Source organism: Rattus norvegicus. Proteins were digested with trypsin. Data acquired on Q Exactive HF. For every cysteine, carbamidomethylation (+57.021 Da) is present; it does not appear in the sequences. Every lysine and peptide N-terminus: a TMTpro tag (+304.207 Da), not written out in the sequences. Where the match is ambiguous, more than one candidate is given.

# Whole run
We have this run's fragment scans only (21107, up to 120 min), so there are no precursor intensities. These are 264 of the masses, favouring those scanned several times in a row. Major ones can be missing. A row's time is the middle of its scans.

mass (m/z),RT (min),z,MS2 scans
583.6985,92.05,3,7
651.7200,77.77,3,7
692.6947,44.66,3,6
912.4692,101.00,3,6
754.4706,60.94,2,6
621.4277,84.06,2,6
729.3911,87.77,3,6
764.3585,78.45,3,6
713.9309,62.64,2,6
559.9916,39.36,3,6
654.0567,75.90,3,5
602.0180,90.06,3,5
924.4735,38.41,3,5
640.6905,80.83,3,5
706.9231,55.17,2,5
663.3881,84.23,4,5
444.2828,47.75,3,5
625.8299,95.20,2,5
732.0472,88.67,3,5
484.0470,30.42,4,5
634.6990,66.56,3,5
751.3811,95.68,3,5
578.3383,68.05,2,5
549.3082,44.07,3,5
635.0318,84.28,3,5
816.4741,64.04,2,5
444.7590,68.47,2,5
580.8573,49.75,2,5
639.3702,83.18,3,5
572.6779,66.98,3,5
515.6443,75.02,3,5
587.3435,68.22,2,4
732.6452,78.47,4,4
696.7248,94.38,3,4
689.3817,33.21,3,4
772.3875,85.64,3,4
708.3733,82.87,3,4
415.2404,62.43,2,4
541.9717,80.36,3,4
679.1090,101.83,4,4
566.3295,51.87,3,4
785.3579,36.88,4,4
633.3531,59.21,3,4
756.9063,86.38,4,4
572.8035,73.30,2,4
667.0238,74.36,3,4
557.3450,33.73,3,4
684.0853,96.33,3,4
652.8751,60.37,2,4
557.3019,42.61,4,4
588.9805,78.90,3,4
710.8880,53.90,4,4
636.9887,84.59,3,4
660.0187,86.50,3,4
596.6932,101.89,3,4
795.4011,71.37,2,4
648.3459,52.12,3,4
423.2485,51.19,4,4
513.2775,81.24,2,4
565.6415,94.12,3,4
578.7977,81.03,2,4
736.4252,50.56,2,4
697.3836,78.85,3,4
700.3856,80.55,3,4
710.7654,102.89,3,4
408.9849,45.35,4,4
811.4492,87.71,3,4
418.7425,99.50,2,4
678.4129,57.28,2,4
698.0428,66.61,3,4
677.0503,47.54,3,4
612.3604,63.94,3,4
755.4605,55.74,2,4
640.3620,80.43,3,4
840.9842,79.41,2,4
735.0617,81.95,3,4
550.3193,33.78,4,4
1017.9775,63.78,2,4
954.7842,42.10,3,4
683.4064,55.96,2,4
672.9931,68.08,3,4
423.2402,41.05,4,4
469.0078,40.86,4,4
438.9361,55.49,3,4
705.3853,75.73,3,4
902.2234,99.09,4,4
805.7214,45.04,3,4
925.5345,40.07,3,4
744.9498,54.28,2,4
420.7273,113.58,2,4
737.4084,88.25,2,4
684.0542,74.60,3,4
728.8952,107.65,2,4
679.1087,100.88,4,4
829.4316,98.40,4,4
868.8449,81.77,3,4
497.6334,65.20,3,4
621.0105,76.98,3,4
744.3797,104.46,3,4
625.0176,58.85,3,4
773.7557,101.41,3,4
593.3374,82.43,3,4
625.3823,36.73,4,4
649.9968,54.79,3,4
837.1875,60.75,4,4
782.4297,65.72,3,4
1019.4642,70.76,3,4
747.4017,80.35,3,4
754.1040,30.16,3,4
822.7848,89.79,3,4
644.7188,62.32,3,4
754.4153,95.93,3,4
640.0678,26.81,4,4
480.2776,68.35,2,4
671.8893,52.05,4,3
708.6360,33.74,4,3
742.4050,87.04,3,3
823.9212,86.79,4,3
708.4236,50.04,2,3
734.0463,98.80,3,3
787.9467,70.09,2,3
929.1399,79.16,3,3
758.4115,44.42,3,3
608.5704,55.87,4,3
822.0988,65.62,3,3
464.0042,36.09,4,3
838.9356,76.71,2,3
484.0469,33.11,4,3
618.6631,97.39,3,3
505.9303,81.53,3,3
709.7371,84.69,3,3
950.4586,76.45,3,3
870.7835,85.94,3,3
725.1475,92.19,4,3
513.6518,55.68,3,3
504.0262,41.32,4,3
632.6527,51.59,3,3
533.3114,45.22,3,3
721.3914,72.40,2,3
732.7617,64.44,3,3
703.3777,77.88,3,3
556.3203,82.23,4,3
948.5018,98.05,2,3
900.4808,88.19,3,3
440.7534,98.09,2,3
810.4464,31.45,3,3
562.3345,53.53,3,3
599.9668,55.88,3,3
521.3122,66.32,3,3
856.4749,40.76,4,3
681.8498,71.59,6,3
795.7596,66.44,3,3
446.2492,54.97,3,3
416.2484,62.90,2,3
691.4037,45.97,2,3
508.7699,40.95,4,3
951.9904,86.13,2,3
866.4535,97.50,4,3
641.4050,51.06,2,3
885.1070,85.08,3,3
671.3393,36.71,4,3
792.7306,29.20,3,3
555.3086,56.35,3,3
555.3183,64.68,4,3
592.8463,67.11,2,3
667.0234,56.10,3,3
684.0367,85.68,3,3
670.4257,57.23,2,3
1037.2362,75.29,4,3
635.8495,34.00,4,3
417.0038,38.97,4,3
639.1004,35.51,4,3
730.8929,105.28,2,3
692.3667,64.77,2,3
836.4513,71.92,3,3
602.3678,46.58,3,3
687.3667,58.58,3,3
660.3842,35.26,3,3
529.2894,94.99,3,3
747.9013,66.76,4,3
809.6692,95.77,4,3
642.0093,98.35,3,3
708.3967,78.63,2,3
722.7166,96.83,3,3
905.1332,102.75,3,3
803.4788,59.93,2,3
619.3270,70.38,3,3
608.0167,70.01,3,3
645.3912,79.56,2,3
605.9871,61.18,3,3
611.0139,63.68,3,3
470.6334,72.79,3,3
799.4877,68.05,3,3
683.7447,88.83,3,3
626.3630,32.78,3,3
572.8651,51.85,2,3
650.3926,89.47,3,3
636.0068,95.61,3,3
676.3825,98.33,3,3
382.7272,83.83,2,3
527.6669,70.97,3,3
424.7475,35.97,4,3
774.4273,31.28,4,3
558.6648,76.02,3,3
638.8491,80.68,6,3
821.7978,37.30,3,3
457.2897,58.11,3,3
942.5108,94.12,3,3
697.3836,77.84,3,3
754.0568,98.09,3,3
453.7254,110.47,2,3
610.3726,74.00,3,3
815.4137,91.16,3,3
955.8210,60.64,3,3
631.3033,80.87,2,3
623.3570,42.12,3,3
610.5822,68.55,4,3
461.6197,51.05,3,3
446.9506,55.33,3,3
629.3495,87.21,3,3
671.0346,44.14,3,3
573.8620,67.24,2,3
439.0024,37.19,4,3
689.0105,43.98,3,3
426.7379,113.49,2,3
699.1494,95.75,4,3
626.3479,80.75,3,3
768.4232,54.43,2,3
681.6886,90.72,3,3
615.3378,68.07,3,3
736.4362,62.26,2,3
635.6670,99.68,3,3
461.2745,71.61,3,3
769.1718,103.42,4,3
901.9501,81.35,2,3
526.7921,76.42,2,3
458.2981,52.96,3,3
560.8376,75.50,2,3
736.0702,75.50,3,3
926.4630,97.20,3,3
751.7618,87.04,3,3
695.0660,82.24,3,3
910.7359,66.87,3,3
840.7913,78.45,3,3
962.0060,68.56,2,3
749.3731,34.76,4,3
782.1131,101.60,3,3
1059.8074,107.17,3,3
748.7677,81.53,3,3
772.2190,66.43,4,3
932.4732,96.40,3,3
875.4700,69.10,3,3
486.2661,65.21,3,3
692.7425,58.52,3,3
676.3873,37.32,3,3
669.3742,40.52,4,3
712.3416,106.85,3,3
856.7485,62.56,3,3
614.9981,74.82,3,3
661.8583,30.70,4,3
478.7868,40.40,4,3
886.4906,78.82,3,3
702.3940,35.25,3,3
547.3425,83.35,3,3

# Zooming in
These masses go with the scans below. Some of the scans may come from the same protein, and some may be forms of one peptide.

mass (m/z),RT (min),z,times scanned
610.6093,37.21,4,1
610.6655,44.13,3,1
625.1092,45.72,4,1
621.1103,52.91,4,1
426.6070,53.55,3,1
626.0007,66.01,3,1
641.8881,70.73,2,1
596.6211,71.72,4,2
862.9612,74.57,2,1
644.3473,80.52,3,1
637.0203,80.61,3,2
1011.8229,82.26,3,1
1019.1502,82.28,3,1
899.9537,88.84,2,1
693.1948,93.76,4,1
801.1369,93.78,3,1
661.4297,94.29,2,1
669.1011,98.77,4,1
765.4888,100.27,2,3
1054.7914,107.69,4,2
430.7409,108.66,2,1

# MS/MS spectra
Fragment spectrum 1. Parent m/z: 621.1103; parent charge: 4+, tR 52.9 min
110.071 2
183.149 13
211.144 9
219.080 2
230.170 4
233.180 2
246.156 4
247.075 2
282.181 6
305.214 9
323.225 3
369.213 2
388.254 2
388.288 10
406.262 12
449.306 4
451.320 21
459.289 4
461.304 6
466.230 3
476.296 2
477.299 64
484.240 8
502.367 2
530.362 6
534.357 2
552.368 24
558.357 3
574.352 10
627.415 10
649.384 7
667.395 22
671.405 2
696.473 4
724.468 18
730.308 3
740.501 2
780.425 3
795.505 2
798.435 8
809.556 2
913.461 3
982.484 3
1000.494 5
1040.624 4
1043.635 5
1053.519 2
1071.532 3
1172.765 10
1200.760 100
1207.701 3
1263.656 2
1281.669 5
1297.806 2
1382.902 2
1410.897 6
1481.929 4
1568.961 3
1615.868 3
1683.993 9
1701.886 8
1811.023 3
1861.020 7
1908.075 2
Fragment assignments: 183.149 (int PL-CO); 211.144 (int PL); 219.080 (int DM-CO); 247.075 (int DM); 282.181 (int PLA); 305.214 (cleaved tag); 369.213 (int PLAS); 406.262 (b_1); 449.306 (a_2); 451.320 (y_1); 459.289 (b_2-H2O); 477.299 (b_2); 484.240 (int PLASD); 502.367 (int PK-CO); 530.362 (int PK); 534.357 (y_2-H2O); 552.368 (y_2); 574.352 (b_3); 627.415 (int PPK); 649.384 (y_3-H2O); 667.395 (y_3); 671.405 (b_4); 724.468 (int PPPK); 740.501 (int PKPL); 780.425 (y_4-H2O); 798.435 (y_4); 913.461 (y_5); 982.484 (y_6-H2O); 1000.494 (y_6); 1053.519 (y_7-H2O); 1071.532 (y_7); 1172.765 (a_6); 1200.760 (b_6); 1263.656 (y_9-H2O); 1281.669 (y_9); 1297.806 (b_7); 1382.902 (a_8); 1410.897 (b_8); 1481.929 (b_9); 1568.961 (b_10); 1683.993 (b_11); 1811.023 (y_11); 1908.075 (y_12)
Top hit: TAPPPKPLASDMDTK 99%
Protein: RIMS binding protein 2 (Rimbp2, D4A2L1)

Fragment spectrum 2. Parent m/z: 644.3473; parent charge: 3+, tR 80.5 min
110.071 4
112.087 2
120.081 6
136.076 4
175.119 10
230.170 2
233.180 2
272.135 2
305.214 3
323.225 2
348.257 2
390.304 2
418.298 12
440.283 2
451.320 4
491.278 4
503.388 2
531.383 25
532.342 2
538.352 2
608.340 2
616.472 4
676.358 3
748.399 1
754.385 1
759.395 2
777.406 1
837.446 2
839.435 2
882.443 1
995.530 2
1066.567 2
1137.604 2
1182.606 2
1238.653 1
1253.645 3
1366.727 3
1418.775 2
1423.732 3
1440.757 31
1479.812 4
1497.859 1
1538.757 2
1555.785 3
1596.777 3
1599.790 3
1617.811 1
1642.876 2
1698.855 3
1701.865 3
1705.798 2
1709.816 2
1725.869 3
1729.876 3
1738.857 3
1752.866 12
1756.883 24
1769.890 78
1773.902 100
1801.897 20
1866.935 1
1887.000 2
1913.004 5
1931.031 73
Fragment assignments: no assignments
Top hit: no confident match

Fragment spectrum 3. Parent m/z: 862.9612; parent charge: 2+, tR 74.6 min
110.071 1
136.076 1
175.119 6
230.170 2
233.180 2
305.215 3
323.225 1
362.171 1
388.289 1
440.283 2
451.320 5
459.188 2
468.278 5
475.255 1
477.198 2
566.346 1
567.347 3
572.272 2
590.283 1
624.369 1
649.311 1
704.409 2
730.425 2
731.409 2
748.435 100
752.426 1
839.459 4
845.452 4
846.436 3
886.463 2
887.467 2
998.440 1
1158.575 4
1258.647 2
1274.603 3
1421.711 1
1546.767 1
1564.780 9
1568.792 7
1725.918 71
Fragment assignments: 136.076 (immonium Y); 305.215 (cleaved tag); 440.283 (a_1); 451.320 (y_1); 468.278 (b_1); 566.346 (y_2); 567.347 (b_2); 624.369 (b_3); 752.426 (y_3); 839.459 (y_4); 886.463 (b_5); 887.467 (b_5 13C); 1158.575 (y_7); 1274.603 (b_8)
Top hit: YVGFDSWDK 90%
Protein: Ubiquitin carboxyl-terminal hydrolase 15 (Usp15, Q9R085)

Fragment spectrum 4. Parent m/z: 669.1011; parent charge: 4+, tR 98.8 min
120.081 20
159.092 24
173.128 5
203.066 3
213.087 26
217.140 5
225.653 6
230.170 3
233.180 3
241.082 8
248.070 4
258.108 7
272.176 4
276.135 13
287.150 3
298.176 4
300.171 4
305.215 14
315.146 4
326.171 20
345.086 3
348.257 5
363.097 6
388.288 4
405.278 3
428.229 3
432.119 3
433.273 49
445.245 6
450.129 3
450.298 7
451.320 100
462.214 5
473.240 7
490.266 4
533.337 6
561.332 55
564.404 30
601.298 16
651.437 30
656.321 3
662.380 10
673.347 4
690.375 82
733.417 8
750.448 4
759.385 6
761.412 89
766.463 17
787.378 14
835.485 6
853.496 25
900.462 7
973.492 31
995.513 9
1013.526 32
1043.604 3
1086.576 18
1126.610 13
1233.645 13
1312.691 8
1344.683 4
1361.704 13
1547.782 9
Fragment assignments: 120.081 (immonium F); 159.092 (immonium W); 203.066 (int SD); 213.087 (int PD); 248.070 (int CS); 258.108 (int QE); 272.176 (int WL-CO); 276.135 (int FQ); 287.150 (int QW-CO); 300.171 (int WL); 305.215 (cleaved tag); 315.146 (int QW); 326.171 (int PDL); 345.086 (int CSD-H2O); 363.097 (int CSD); 405.278 (a_1); 428.229 (int QWL); 433.273 (b_1); 450.129 (int CSDS); 451.320 (y_1); 462.214 (int FQW); 473.240 (int PDLF); 533.337 (a_2); 561.332 (b_2); 564.404 (y_2); 601.298 (int PDLFQ); 651.437 (y_3); 662.380 (a_3); 673.347 (b_3-NH3); 690.375 (b_3); 733.417 (a_4); 761.412 (b_4); 766.463 (y_4); 787.378 (int PDLFQW); 835.485 (y_5-H2O); 853.496 (y_5); 973.492 (b_6); 995.513 (y_6-H2O); 1013.526 (y_6); 1086.576 (b_7); 1126.610 (y_7); 1233.645 (b_8); 1312.691 (y_8); 1344.683 (b_9-NH3); 1361.704 (b_9); 1547.782 (b_10)
Top hit: QQEAPDLFQWLCSDSLK 99%
Protein: Protein disulfide isomerase Creld1 (Creld1, Q4V7F2)

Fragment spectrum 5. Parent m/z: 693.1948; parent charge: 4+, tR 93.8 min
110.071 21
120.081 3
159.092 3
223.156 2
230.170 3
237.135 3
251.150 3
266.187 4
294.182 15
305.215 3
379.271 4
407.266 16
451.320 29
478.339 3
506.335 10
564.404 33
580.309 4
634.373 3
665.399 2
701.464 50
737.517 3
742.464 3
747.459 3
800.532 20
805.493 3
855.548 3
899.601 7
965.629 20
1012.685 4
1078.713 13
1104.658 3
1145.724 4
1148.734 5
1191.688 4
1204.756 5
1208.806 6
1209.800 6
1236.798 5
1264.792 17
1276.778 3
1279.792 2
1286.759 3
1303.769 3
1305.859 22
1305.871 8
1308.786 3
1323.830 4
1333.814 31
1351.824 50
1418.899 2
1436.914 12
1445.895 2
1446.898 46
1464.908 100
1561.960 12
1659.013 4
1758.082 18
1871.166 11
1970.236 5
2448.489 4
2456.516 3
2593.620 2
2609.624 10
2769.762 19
Fragment assignments: 110.071 (immonium H); 159.092 (immonium W); 223.156 (int HL-CO); 237.135 (int VH); 251.150 (int HL); 294.182 (int PPV); 305.215 (cleaved tag); 407.266 (int LPPV); 451.320 (y_1); 506.335 (int PPVLV); 564.404 (y_2); 701.464 (y_3); 737.517 (b_1); 800.532 (y_4); 899.601 (y_5); 965.629 (b_3); 1012.685 (y_6); 1078.713 (b_4); 1208.806 (y_8); 1209.800 (y_8 13C); 1236.798 (a_5); 1264.792 (b_5); 1305.859 (y_9); 1323.830 (a_6); 1333.814 (b_6-H2O); 1351.824 (b_6); 1436.914 (a_7); 1446.898 (b_7-H2O); 1464.908 (b_7); 1561.960 (b_8); 1659.013 (b_9); 1758.082 (b_10); 1871.166 (b_11); 1970.236 (b_12); 2769.762 (parent)
Top hit: KLDLWSLPPVLVVHLK 99%
Protein: Ubiquitin carboxyl-terminal hydrolase 15 (Usp15, Q9R085)

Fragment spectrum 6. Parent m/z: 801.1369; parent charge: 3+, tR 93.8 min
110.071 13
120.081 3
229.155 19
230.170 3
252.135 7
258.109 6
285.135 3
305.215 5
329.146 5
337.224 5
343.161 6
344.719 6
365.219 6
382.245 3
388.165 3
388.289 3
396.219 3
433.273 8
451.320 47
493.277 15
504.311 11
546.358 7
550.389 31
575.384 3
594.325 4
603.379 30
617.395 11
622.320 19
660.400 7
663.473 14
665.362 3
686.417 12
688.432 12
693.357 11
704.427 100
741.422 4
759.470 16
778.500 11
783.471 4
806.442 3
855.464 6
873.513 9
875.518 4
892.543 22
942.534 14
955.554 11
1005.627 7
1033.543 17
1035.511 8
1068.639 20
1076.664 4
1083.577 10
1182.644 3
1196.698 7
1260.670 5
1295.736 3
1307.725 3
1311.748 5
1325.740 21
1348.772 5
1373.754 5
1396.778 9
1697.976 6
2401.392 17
Fragment assignments: 252.135 (int PPG); 258.109 (int QE); 305.215 (cleaved tag); 329.146 (int QEA); 343.161 (int IND); 365.219 (int PPGL); 433.273 (b_1); 451.320 (y_1); 493.277 (int PPGLQ); 504.311 (b_2); 550.389 (y_2); 575.384 (a_3); 603.379 (b_3); 622.320 (int PPGLQE); 663.473 (y_3); 686.417 (b_4-H2O); 704.427 (b_4); 778.500 (y_4); 783.471 (b_5-H2O); 875.518 (y_5-NH3); 892.543 (y_5); 955.554 (b_7); 1005.627 (y_6); 1068.639 (b_8); 1076.664 (y_7); 1196.698 (b_9); 1307.725 (b_10-H2O); 1325.740 (b_10); 1396.778 (b_11); 1697.976 (y_13); 2401.392 (parent)
Top hit: QAVTPPGLQEAINDLVK 99%
Protein: Phosphoacetylglucosamine mutase (Pgm3, A0A9K3Y705)

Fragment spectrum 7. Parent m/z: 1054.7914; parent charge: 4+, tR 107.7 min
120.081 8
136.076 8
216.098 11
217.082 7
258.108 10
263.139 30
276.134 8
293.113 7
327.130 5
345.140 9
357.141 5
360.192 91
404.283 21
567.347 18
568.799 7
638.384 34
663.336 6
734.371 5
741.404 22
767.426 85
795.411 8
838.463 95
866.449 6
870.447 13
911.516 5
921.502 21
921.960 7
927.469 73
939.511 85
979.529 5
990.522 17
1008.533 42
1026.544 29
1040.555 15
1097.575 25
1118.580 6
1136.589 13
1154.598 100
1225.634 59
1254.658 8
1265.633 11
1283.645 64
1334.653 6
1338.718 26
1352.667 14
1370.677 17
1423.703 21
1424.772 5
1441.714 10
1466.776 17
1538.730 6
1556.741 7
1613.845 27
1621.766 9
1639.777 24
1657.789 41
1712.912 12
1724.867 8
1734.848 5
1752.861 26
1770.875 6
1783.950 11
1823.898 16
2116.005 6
Fragment assignments: 120.081 (immonium F); 136.076 (immonium Y); 216.098 (int SQ); 217.082 (int ES); 258.108 (int QE); 263.139 (y_2); 276.134 (int FQ); 293.113 (int YE); 327.130 (int SQE-H2O); 345.140 (int SQE); 360.192 (y_3); 404.283 (b_1); 567.347 (b_2); 568.799 (y_11-H2O^2); 638.384 (b_3); 741.404 (y_6); 767.426 (b_4); 838.463 (b_5); 870.447 (y_7); 911.516 (a_6); 921.502 (b_6-H2O); 927.469 (y_8); 939.511 (b_6); 1008.533 (b_7-H2O); 1026.544 (b_7); 1040.555 (y_9); 1097.575 (y_10); 1136.589 (b_8-H2O); 1154.598 (b_8); 1225.634 (y_12); 1265.633 (b_9-H2O); 1283.645 (b_9); 1338.718 (y_13); 1352.667 (b_10-H2O); 1370.677 (b_10); 1423.703 (b_11-H2O); 1441.714 (b_11); 1466.776 (y_14); 1538.730 (b_12-H2O); 1556.741 (b_12); 1613.845 (y_15); 1639.777 (b_13-H2O); 1657.789 (b_13); 1712.912 (y_16); 1752.861 (b_14-H2O); 1770.875 (b_14); 1783.950 (y_17); 1823.898 (b_15-H2O); 2116.005 (b_17-H2O)
Top hit: VYAEATSQESADTLAYEVSLAVFQLAGGIGERPQPPF 99%
Protein: Phosphoacetylglucosamine mutase (Pgm3, A0A9K3Y705)

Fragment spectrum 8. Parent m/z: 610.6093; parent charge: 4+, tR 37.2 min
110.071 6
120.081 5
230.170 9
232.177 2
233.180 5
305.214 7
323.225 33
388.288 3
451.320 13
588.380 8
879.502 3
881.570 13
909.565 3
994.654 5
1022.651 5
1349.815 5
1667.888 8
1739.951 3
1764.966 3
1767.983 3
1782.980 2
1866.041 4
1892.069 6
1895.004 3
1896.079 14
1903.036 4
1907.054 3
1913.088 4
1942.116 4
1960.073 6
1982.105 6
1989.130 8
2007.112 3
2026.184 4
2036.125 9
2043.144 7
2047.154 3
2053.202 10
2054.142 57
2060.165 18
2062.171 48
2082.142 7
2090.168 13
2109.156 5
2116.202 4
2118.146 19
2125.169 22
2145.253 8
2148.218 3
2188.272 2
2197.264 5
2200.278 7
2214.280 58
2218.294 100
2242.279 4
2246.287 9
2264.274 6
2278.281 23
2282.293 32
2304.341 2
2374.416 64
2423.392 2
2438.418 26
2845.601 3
Fragment assignments: no assignments
Top hit: unknown

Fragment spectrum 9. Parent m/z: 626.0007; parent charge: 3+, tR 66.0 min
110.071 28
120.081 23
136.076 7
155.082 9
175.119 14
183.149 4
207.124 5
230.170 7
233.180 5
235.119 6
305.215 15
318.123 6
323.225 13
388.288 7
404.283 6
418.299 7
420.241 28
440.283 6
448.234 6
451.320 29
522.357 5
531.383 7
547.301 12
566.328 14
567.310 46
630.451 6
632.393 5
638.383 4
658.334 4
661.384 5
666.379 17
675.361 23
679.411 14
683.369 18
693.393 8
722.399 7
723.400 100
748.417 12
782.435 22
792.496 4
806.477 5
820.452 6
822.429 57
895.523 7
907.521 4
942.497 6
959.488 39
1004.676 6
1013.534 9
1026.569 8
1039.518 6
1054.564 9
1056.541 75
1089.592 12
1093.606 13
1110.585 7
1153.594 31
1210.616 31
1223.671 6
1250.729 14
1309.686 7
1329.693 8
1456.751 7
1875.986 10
Fragment assignments: 110.071 (immonium H); 120.081 (immonium F); 155.082 (int GP); 175.119 (y_1); 207.124 (int PH-CO); 235.119 (int PH); 305.215 (cleaved tag); 318.123 (y_2-NH3); 420.241 (b_1); 448.234 (y_3); 547.301 (y_4); 567.310 (b_2); 638.383 (a_3); 658.334 (y_5-NH3); 666.379 (b_3); 675.361 (y_5); 722.399 (int PHFQVI); 723.400 (b_4); 820.452 (b_5); 822.429 (y_6); 959.488 (y_7); 1026.569 (a_7); 1039.518 (y_8-NH3); 1054.564 (b_7); 1056.541 (y_8); 1153.594 (y_9); 1210.616 (y_10); 1309.686 (y_11); 1329.693 (b_9); 1456.751 (y_12); 1875.986 (parent)
Top hit: N(deam)FVGPPHFQVICR 99%
Protein: a variant or close relative of Cytoplasmic FMR1-interacting protein (Cyfip2, D3ZX82)

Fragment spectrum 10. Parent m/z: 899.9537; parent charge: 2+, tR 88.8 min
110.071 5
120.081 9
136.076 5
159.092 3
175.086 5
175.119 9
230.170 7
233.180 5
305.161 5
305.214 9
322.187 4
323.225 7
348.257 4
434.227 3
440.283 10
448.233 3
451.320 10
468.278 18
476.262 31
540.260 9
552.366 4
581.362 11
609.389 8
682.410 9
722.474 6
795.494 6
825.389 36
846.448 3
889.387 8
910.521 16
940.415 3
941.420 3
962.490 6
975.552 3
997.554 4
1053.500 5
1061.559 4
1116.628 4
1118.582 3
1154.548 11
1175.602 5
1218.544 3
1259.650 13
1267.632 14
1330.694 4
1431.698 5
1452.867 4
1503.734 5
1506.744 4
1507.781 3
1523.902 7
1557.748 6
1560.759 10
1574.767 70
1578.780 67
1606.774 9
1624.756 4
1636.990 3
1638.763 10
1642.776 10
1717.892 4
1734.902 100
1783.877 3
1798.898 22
Fragment assignments: 120.081 (immonium F); 136.076 (immonium Y); 175.119 (y_1); 305.161 (y_2-NH3); 305.214 (cleaved tag); 322.187 (y_2); 440.283 (a_1); 468.278 (b_1); 476.262 (y_4-CH4SO); 540.260 (y_4); 581.362 (b_2); 682.410 (b_3); 795.494 (b_4); 825.389 (y_7-CH4SO); 889.387 (y_7); 910.521 (b_5); 940.415 (y_8-CH4SO); 941.420 (y_8-CH4SO 13C); 997.554 (b_6); 1053.500 (y_9-CH4SO); 1154.548 (y_10-CH4SO); 1218.544 (y_10); 1259.650 (b_8); 1267.632 (y_11-CH4SO); 1330.694 (b_9); 1606.774 (b_11-H2O); 1798.898 (parent)
Top hit: YLTLDSFDAM(ox)FR 99%
Protein: a variant or close relative of Cytoplasmic FMR1-interacting protein (Cyfip2, D3ZX82)

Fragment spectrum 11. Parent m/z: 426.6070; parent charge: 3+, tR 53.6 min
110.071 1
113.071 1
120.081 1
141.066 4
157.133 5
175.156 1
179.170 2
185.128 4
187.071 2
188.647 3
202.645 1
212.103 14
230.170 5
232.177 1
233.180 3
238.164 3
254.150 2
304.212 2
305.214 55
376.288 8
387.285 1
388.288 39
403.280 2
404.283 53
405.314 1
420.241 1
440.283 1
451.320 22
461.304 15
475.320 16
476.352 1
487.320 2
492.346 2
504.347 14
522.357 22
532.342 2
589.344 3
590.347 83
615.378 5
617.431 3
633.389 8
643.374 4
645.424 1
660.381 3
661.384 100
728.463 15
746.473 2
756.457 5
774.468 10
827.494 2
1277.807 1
Fragment assignments: 305.214 (cleaved tag); 376.288 (a_1); 404.283 (b_1); 451.320 (y_1); 475.320 (b_2); 504.347 (y_2-H2O); 522.357 (y_2); 728.463 (a_5); 756.457 (b_5); 827.494 (b_6); 1277.807 (parent)
Top hit: VAPSPAK 15% / VAPSAPK 10% / SPPGLAK 10%

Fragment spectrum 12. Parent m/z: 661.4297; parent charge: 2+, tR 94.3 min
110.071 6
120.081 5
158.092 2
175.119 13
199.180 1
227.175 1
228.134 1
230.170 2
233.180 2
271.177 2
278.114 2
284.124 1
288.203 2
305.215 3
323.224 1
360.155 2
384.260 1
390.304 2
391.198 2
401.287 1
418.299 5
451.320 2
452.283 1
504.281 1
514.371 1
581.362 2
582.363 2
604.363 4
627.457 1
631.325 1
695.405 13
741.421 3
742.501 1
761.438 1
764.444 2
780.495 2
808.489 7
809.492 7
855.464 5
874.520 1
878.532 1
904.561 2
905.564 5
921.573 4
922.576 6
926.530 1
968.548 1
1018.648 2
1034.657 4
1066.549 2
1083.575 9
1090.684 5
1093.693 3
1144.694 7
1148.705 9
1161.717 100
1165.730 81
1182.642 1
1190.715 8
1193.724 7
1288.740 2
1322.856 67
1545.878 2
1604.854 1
Fragment assignments: 158.092 (y_1-NH3); 175.119 (y_1); 271.177 (y_2-NH3); 288.203 (y_2); 305.215 (cleaved tag); 384.260 (y_3-NH3); 390.304 (a_1); 401.287 (y_3); 418.299 (b_1); 514.371 (y_4); 581.362 (b_2); 627.457 (y_5); 695.405 (b_3); 780.495 (a_4); 808.489 (b_4); 904.561 (y_7); 921.573 (b_5); 1034.657 (b_6)
Top hit: LYNLLLLR 90%
Protein: Ubiquitin carboxyl-terminal hydrolase 15 (Usp15, Q9R085)

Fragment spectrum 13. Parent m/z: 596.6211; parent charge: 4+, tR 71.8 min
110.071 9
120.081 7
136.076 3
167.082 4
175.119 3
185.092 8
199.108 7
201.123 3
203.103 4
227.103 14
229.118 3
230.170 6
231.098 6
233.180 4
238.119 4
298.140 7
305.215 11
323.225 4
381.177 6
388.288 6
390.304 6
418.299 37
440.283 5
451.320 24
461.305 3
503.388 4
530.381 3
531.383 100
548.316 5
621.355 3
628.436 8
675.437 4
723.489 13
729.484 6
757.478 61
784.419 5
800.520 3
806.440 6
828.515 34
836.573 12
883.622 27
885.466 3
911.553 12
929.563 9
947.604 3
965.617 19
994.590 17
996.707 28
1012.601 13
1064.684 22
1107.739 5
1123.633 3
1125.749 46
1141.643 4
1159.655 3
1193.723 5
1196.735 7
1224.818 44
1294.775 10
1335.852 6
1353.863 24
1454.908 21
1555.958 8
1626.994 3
Fragment assignments: 185.092 (int TT-H2O); 199.108 (int PE-CO); 201.123 (int EV-CO); 203.103 (int TT); 227.103 (int PE); 229.118 (int EV); 231.098 (int TE); 298.140 (int PEA); 305.215 (cleaved tag); 390.304 (a_1); 418.299 (b_1); 451.320 (y_1); 503.388 (a_2); 531.383 (b_2); 628.436 (b_3); 675.437 (int EIK); 729.484 (a_4); 757.478 (b_4); 800.520 (a_5); 828.515 (b_5); 883.622 (y_2); 911.553 (b_6-H2O); 929.563 (b_6); 996.707 (y_3); 1012.601 (b_7-H2O); 1107.739 (y_4-H2O); 1125.749 (y_4); 1141.643 (b_8-H2O); 1159.655 (b_8); 1224.818 (y_5); 1335.852 (y_6-H2O); 1353.863 (y_6); 1454.908 (y_7); 1555.958 (y_8); 1626.994 (y_9)
Top hit: LLPEATTEVEIKK 99%
Protein: Sodium channel protein type 8 subunit alpha (Scn8a, O88420)

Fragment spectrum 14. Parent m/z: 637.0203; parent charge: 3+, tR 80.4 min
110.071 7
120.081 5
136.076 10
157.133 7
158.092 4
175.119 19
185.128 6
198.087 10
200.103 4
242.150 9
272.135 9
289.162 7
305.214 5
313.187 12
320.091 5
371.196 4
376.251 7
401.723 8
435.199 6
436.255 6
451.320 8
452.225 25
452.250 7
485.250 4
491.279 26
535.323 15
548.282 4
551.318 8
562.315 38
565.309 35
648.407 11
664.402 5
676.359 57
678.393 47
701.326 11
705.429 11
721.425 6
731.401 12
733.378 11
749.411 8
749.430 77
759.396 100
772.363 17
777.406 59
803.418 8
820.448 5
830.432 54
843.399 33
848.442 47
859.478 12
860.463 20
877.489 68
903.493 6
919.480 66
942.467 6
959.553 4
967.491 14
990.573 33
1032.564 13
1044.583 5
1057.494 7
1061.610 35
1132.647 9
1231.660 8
Fragment assignments: 136.076 (immonium Y); 157.133 (int AL-CO); 158.092 (y_1-NH3); 175.119 (y_1); 185.128 (int AL); 200.103 (int QA); 242.150 (int LQ); 272.135 (y_2-NH3); 289.162 (y_2); 305.214 (cleaved tag); 313.187 (int ALQ); 376.251 (b_1); 435.199 (y_3-NH3); 452.225 (y_3); 491.279 (b_2); 548.282 (y_4-NH3); 562.315 (b_3); 565.309 (y_4); 676.359 (b_4); 678.393 (y_5); 749.411 (a_5); 749.430 (y_6); 759.396 (b_5-H2O); 777.406 (b_5); 820.448 (a_6); 830.432 (b_6-H2O); 848.442 (b_6); 860.463 (y_7-NH3); 877.489 (y_7); 919.480 (b_7); 990.573 (y_8); 1032.564 (b_8); 1044.583 (y_9-NH3); 1061.610 (y_9); 1132.647 (y_10); 1231.660 (b_10)
Top hit: ADANTAALQAILYNR 99%
Protein: NADH-ubiquinone oxidoreductase chain 5 (Mt-nd5, P11661)

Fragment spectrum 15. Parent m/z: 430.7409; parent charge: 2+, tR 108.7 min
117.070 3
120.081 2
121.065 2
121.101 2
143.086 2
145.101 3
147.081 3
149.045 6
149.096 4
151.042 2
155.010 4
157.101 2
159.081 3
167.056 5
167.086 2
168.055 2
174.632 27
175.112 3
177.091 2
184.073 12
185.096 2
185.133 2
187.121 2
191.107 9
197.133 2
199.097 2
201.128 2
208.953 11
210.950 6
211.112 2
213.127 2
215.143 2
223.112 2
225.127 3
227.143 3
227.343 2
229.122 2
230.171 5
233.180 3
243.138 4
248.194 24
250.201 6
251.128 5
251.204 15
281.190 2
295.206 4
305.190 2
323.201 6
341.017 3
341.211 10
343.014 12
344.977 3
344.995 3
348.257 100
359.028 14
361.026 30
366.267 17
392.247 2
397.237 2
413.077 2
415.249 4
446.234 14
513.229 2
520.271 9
Fragment assignments: no assignments
Top hit: unknown

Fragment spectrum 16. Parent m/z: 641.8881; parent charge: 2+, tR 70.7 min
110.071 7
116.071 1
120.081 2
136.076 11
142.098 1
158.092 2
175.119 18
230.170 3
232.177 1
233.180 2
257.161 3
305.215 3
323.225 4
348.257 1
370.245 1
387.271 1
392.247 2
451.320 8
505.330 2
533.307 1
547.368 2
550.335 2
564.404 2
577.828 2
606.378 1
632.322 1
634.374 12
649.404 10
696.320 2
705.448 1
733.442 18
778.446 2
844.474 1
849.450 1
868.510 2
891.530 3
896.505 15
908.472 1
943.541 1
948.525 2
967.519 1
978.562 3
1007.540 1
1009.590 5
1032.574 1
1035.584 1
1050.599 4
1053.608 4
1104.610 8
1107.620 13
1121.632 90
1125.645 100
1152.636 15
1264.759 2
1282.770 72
Fragment assignments: 136.076 (immonium Y); 158.092 (y_1-NH3); 175.119 (y_1); 257.161 (y_2-NH3); 305.215 (cleaved tag); 370.245 (y_3-NH3); 387.271 (y_3); 392.247 (b_1); 505.330 (b_2); 533.307 (y_4-NH3); 550.335 (y_4); 606.378 (a_3); 634.374 (b_3); 649.404 (y_5); 705.448 (a_4); 733.442 (b_4); 778.446 (y_6); 868.510 (a_5); 891.530 (y_7); 896.505 (b_5); 1009.590 (b_6); 1282.770 (parent)
Top hit: SLEVYLVR 99%
Protein: Ubiquitin carboxyl-terminal hydrolase 15 (Usp15, Q9R085)

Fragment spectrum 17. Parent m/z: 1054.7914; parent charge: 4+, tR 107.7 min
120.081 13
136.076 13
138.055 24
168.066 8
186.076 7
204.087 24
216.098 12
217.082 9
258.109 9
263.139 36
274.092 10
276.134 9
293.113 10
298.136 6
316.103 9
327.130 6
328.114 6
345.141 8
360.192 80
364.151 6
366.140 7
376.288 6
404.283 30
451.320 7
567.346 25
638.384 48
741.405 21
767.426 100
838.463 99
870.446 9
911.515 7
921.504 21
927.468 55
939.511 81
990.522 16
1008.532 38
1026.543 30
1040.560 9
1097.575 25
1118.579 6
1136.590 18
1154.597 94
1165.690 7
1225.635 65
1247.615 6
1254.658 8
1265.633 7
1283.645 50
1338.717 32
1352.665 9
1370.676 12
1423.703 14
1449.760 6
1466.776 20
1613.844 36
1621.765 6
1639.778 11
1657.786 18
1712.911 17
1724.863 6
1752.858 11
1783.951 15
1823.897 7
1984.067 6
The same precursor as scan 7 and at about the same time. Recurring here: that scan's y_9, y_10, y_12, y_13, y_14, y_15, y_16 and y_17.
Fragment assignments: 120.081 (immonium F); 136.076 (immonium Y); 216.098 (int SQ); 217.082 (int ES); 258.109 (int QE); 263.139 (y_2); 276.134 (int FQ); 293.113 (int YE); 327.130 (int SQE-H2O); 345.141 (int SQE); 360.192 (y_3); 364.151 (int YAE); 376.288 (a_1); 404.283 (b_1); 567.346 (b_2); 638.384 (b_3); 741.405 (y_6); 767.426 (b_4); 838.463 (b_5); 870.446 (y_7); 911.515 (a_6); 921.504 (b_6-H2O); 927.468 (y_8); 939.511 (b_6); 1008.532 (b_7-H2O); 1026.543 (b_7); 1040.560 (y_9); 1097.575 (y_10); 1136.590 (b_8-H2O); 1154.597 (b_8); 1225.635 (y_12); 1265.633 (b_9-H2O); 1283.645 (b_9); 1338.717 (y_13); 1352.665 (b_10-H2O); 1370.676 (b_10); 1423.703 (b_11-H2O); 1449.760 (y_14-NH3); 1466.776 (y_14); 1613.844 (y_15); 1639.778 (b_13-H2O); 1657.786 (b_13); 1712.911 (y_16); 1752.858 (b_14-H2O); 1783.951 (y_17); 1823.897 (b_15-H2O); 1984.067 (y_19)
Top hit: VYAEATSQESADTLAYEVSLAVFQLAGGIGERPQPPF 99%
Protein: Phosphoacetylglucosamine mutase (Pgm3, A0A9K3Y705)

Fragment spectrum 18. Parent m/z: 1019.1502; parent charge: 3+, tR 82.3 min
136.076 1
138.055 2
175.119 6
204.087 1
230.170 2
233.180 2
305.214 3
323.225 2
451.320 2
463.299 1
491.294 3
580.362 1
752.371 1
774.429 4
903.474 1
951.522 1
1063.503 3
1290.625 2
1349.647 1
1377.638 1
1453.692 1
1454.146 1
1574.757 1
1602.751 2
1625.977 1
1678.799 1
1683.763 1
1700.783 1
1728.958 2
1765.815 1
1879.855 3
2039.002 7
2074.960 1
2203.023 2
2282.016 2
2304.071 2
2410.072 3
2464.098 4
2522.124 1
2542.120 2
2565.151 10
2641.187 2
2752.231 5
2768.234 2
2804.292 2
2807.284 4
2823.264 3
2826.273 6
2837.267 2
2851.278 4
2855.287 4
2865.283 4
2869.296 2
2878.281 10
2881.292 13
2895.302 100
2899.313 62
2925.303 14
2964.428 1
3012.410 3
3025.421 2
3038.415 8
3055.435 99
Fragment assignments: no assignments
Top hit: no peptide assigned

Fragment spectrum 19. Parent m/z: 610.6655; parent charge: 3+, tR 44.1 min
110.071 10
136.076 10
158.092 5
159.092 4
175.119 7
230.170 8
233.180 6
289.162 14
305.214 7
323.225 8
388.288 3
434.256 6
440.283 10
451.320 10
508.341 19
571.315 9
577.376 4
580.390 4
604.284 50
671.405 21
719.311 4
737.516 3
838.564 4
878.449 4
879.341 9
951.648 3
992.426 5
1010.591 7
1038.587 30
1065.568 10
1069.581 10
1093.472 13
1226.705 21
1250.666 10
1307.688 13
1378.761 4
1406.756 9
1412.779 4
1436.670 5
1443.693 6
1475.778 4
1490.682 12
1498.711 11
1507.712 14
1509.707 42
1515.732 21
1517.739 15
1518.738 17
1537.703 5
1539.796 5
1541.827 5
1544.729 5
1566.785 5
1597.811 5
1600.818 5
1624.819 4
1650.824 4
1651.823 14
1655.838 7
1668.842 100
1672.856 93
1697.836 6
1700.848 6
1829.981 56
Fragment assignments: 158.092 (y_1-NH3); 159.092 (immonium W); 175.119 (y_1); 289.162 (y_3); 305.214 (cleaved tag); 604.284 (y_5); 719.311 (y_6); 737.516 (b_1); 838.564 (b_2); 879.341 (y_7); 951.648 (b_3); 992.426 (y_8); 1093.472 (y_9); 1226.705 (b_5); 1412.779 (b_6); 1541.827 (b_7); 1829.981 (parent)
Top hit: KTICDWEGGR 99%
Protein: Cytoplasmic FMR1-interacting protein (Cyfip2, D3ZX82)

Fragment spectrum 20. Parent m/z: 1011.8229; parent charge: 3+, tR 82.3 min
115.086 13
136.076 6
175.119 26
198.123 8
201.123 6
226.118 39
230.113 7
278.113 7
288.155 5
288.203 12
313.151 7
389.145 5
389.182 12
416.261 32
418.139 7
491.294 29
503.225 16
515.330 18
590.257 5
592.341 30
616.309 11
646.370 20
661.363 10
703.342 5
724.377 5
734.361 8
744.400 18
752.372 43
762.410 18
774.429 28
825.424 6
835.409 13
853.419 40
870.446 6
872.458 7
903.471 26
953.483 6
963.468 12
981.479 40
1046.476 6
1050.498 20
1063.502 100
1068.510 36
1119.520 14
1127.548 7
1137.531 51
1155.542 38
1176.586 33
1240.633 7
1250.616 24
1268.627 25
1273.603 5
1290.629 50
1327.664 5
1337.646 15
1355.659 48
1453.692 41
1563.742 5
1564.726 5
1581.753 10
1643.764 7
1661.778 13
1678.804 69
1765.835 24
Fragment assignments: 136.076 (immonium Y); 175.119 (y_1); 198.123 (int PQ-CO); 201.123 (int SI); 226.118 (int PQ); 230.113 (int TQ); 278.113 (int YN); 288.155 (int SSI); 288.203 (y_2); 313.151 (int SPQ); 389.182 (int PQY); 416.261 (y_3); 418.139 (int CEQ); 491.294 (b_1); 503.225 (int PQYN); 515.330 (y_4); 592.341 (b_2); 616.309 (int PQYNI); 646.370 (y_5); 724.377 (a_3); 734.361 (b_3-H2O); 752.372 (b_3); 774.429 (y_6); 825.424 (a_4); 835.409 (b_4-H2O); 853.419 (b_4); 903.471 (y_7); 953.483 (a_5); 963.468 (b_5-H2O); 981.479 (b_5); 1046.476 (y_8-NH3); 1050.498 (b_6-H2O); 1063.502 (y_8); 1068.510 (b_6); 1127.548 (a_7); 1137.531 (b_7-H2O); 1155.542 (b_7); 1176.586 (y_9); 1240.633 (a_8); 1250.616 (b_8-H2O); 1268.627 (b_8); 1273.603 (y_10-NH3); 1290.629 (y_10); 1327.664 (a_9); 1337.646 (b_9-H2O); 1355.659 (b_9); 1453.692 (y_11); 1563.742 (b_11-NH3); 1564.726 (y_12-NH3); 1581.753 (y_12); 1661.778 (y_13-NH3); 1678.804 (y_13); 1765.835 (y_14)
Top hit: WTCTQSSISPQYNICEQMVQIR 99%
Protein: Cytoplasmic FMR1-interacting protein (Cyfip2, D3ZX82)

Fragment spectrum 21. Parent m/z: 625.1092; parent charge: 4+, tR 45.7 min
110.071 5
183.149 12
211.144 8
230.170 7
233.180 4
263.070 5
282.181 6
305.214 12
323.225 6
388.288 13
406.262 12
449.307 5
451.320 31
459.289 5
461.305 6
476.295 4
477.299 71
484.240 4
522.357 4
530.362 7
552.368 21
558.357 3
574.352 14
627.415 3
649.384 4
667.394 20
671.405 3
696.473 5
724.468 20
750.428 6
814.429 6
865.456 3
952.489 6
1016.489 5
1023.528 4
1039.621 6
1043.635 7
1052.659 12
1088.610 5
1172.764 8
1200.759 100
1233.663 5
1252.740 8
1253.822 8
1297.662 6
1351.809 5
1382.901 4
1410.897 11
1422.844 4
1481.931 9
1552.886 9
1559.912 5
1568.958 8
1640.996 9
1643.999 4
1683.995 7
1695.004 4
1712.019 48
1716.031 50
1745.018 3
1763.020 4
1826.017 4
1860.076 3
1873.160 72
Relative to scan 1, the neutral mass is about 16.00 Da heavier. Shared peaks include scan 1's b_6, b_8, b_9, b_10, b_11, y_1, y_2 and y_3. Shifted by that mass: scan 1's y_4 to 814.429, y_6 to 1016.489, y_9 to 1297.662.
Fragment assignments: 183.149 (int PL-CO); 211.144 (int PL); 263.070 (int DM(ox)); 282.181 (int PLA); 305.214 (cleaved tag); 406.262 (b_1); 449.307 (a_2); 451.320 (y_1); 459.289 (b_2-H2O); 477.299 (b_2); 484.240 (int PLASD); 530.362 (int PK); 552.368 (y_2); 574.352 (b_3); 627.415 (int PPK); 649.384 (y_3-H2O); 667.394 (y_3); 671.405 (b_4); 724.468 (int PPPK); 750.428 (y_4-CH4SO); 814.429 (y_4); 865.456 (y_5-CH4SO); 952.489 (y_6-CH4SO); 1016.489 (y_6); 1023.528 (y_7-CH4SO); 1172.764 (a_6); 1200.759 (b_6); 1233.663 (y_9-CH4SO); 1297.662 (y_9); 1382.901 (a_8); 1410.897 (b_8); 1481.931 (b_9); 1568.958 (b_10); 1683.995 (b_11); 1763.020 (y_11-CH4SO); 1860.076 (y_12-CH4SO)
Top hit: TAPPPKPLASDM(ox)DTK 99%
Protein: RIMS binding protein 2 (Rimbp2, D4A2L1)

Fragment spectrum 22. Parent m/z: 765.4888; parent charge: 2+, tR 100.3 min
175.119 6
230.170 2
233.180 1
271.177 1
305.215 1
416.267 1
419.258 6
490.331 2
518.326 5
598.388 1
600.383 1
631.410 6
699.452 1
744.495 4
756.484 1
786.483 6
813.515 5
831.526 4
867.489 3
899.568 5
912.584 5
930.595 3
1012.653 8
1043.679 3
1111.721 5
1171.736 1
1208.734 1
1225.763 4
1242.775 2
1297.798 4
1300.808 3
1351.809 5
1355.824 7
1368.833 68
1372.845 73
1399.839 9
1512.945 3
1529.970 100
Fragment assignments: 175.119 (y_1); 271.177 (y_2-NH3); 305.215 (cleaved tag); 419.258 (b_1); 490.331 (a_2); 518.326 (b_2); 600.383 (y_5); 631.410 (b_3); 699.452 (y_6); 744.495 (b_4); 756.484 (parent-H2O^2); 786.483 (y_7); 813.515 (b_5-H2O); 831.526 (b_5); 899.568 (y_8); 912.584 (b_6-H2O); 930.595 (b_6); 1012.653 (y_9); 1043.679 (b_7); 1111.721 (y_10); 1171.736 (b_8); 1242.775 (b_9); 1529.970 (parent)
Top hit: NVLISVLQAIR 99%
Protein: Cytoplasmic FMR1-interacting protein (Cyfip2, D3ZX82)

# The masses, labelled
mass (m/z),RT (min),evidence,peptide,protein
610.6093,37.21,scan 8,no label,-
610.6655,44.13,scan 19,KTICDWEGGR,Cyfip2
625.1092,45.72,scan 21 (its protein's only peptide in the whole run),TAPPPKPLASDM(ox)DTK,Rimbp2 (rests on one peptide)
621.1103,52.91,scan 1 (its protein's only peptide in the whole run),TAPPPKPLASDMDTK,Rimbp2 (rests on one peptide)
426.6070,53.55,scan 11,VAPSPAK (only a guess),-
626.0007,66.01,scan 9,N(deam)FVGPPHFQVICR,a variant or close relative of Cyfip2
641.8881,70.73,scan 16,SLEVYLVR,Usp15
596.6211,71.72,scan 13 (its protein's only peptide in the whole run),LLPEATTEVEIKK,Scn8a (rests on one peptide)
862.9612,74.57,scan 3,YVGFDSWDK,Usp15
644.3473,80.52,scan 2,no label,-
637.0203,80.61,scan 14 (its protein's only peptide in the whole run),ADANTAALQAILYNR,Mt-nd5 (rests on one peptide)
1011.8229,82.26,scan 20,WTCTQSSISPQYNICEQMVQIR,Cyfip2
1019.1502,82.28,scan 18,no label,-
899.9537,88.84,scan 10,YLTLDSFDAM(ox)FR,a variant or close relative of Cyfip2
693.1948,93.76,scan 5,KLDLWSLPPVLVVHLK,Usp15
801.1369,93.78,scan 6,QAVTPPGLQEAINDLVK,Pgm3
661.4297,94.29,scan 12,LYNLLLLR,Usp15
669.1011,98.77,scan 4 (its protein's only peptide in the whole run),QQEAPDLFQWLCSDSLK,Creld1 (rests on one peptide)
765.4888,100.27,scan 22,NVLISVLQAIR,Cyfip2
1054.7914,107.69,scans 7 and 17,VYAEATSQESADTLAYEVSLAVFQLAGGIGERPQPPF,Pgm3
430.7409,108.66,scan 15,no label,-

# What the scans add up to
- Scans 3, 5, 12 and 16: 4 peptides of Ubiquitin carboxyl-terminal hydrolase 15 (Usp15, Q9R085). These scans cover residues 44-52, 446-453, 577-584 and 792-807 of its 952 residues.
- Scans 6, 7 and 17: 2 peptides of Phosphoacetylglucosamine mutase (Pgm3, A0A9K3Y705). These scans cover residues 470-486 and 506-542 of its 542 residues.
- Scans 9, 10, 19, 20 and 22: 5 peptides of Cytoplasmic FMR1-interacting protein (Cyfip2, D3ZX82) or of its close relatives.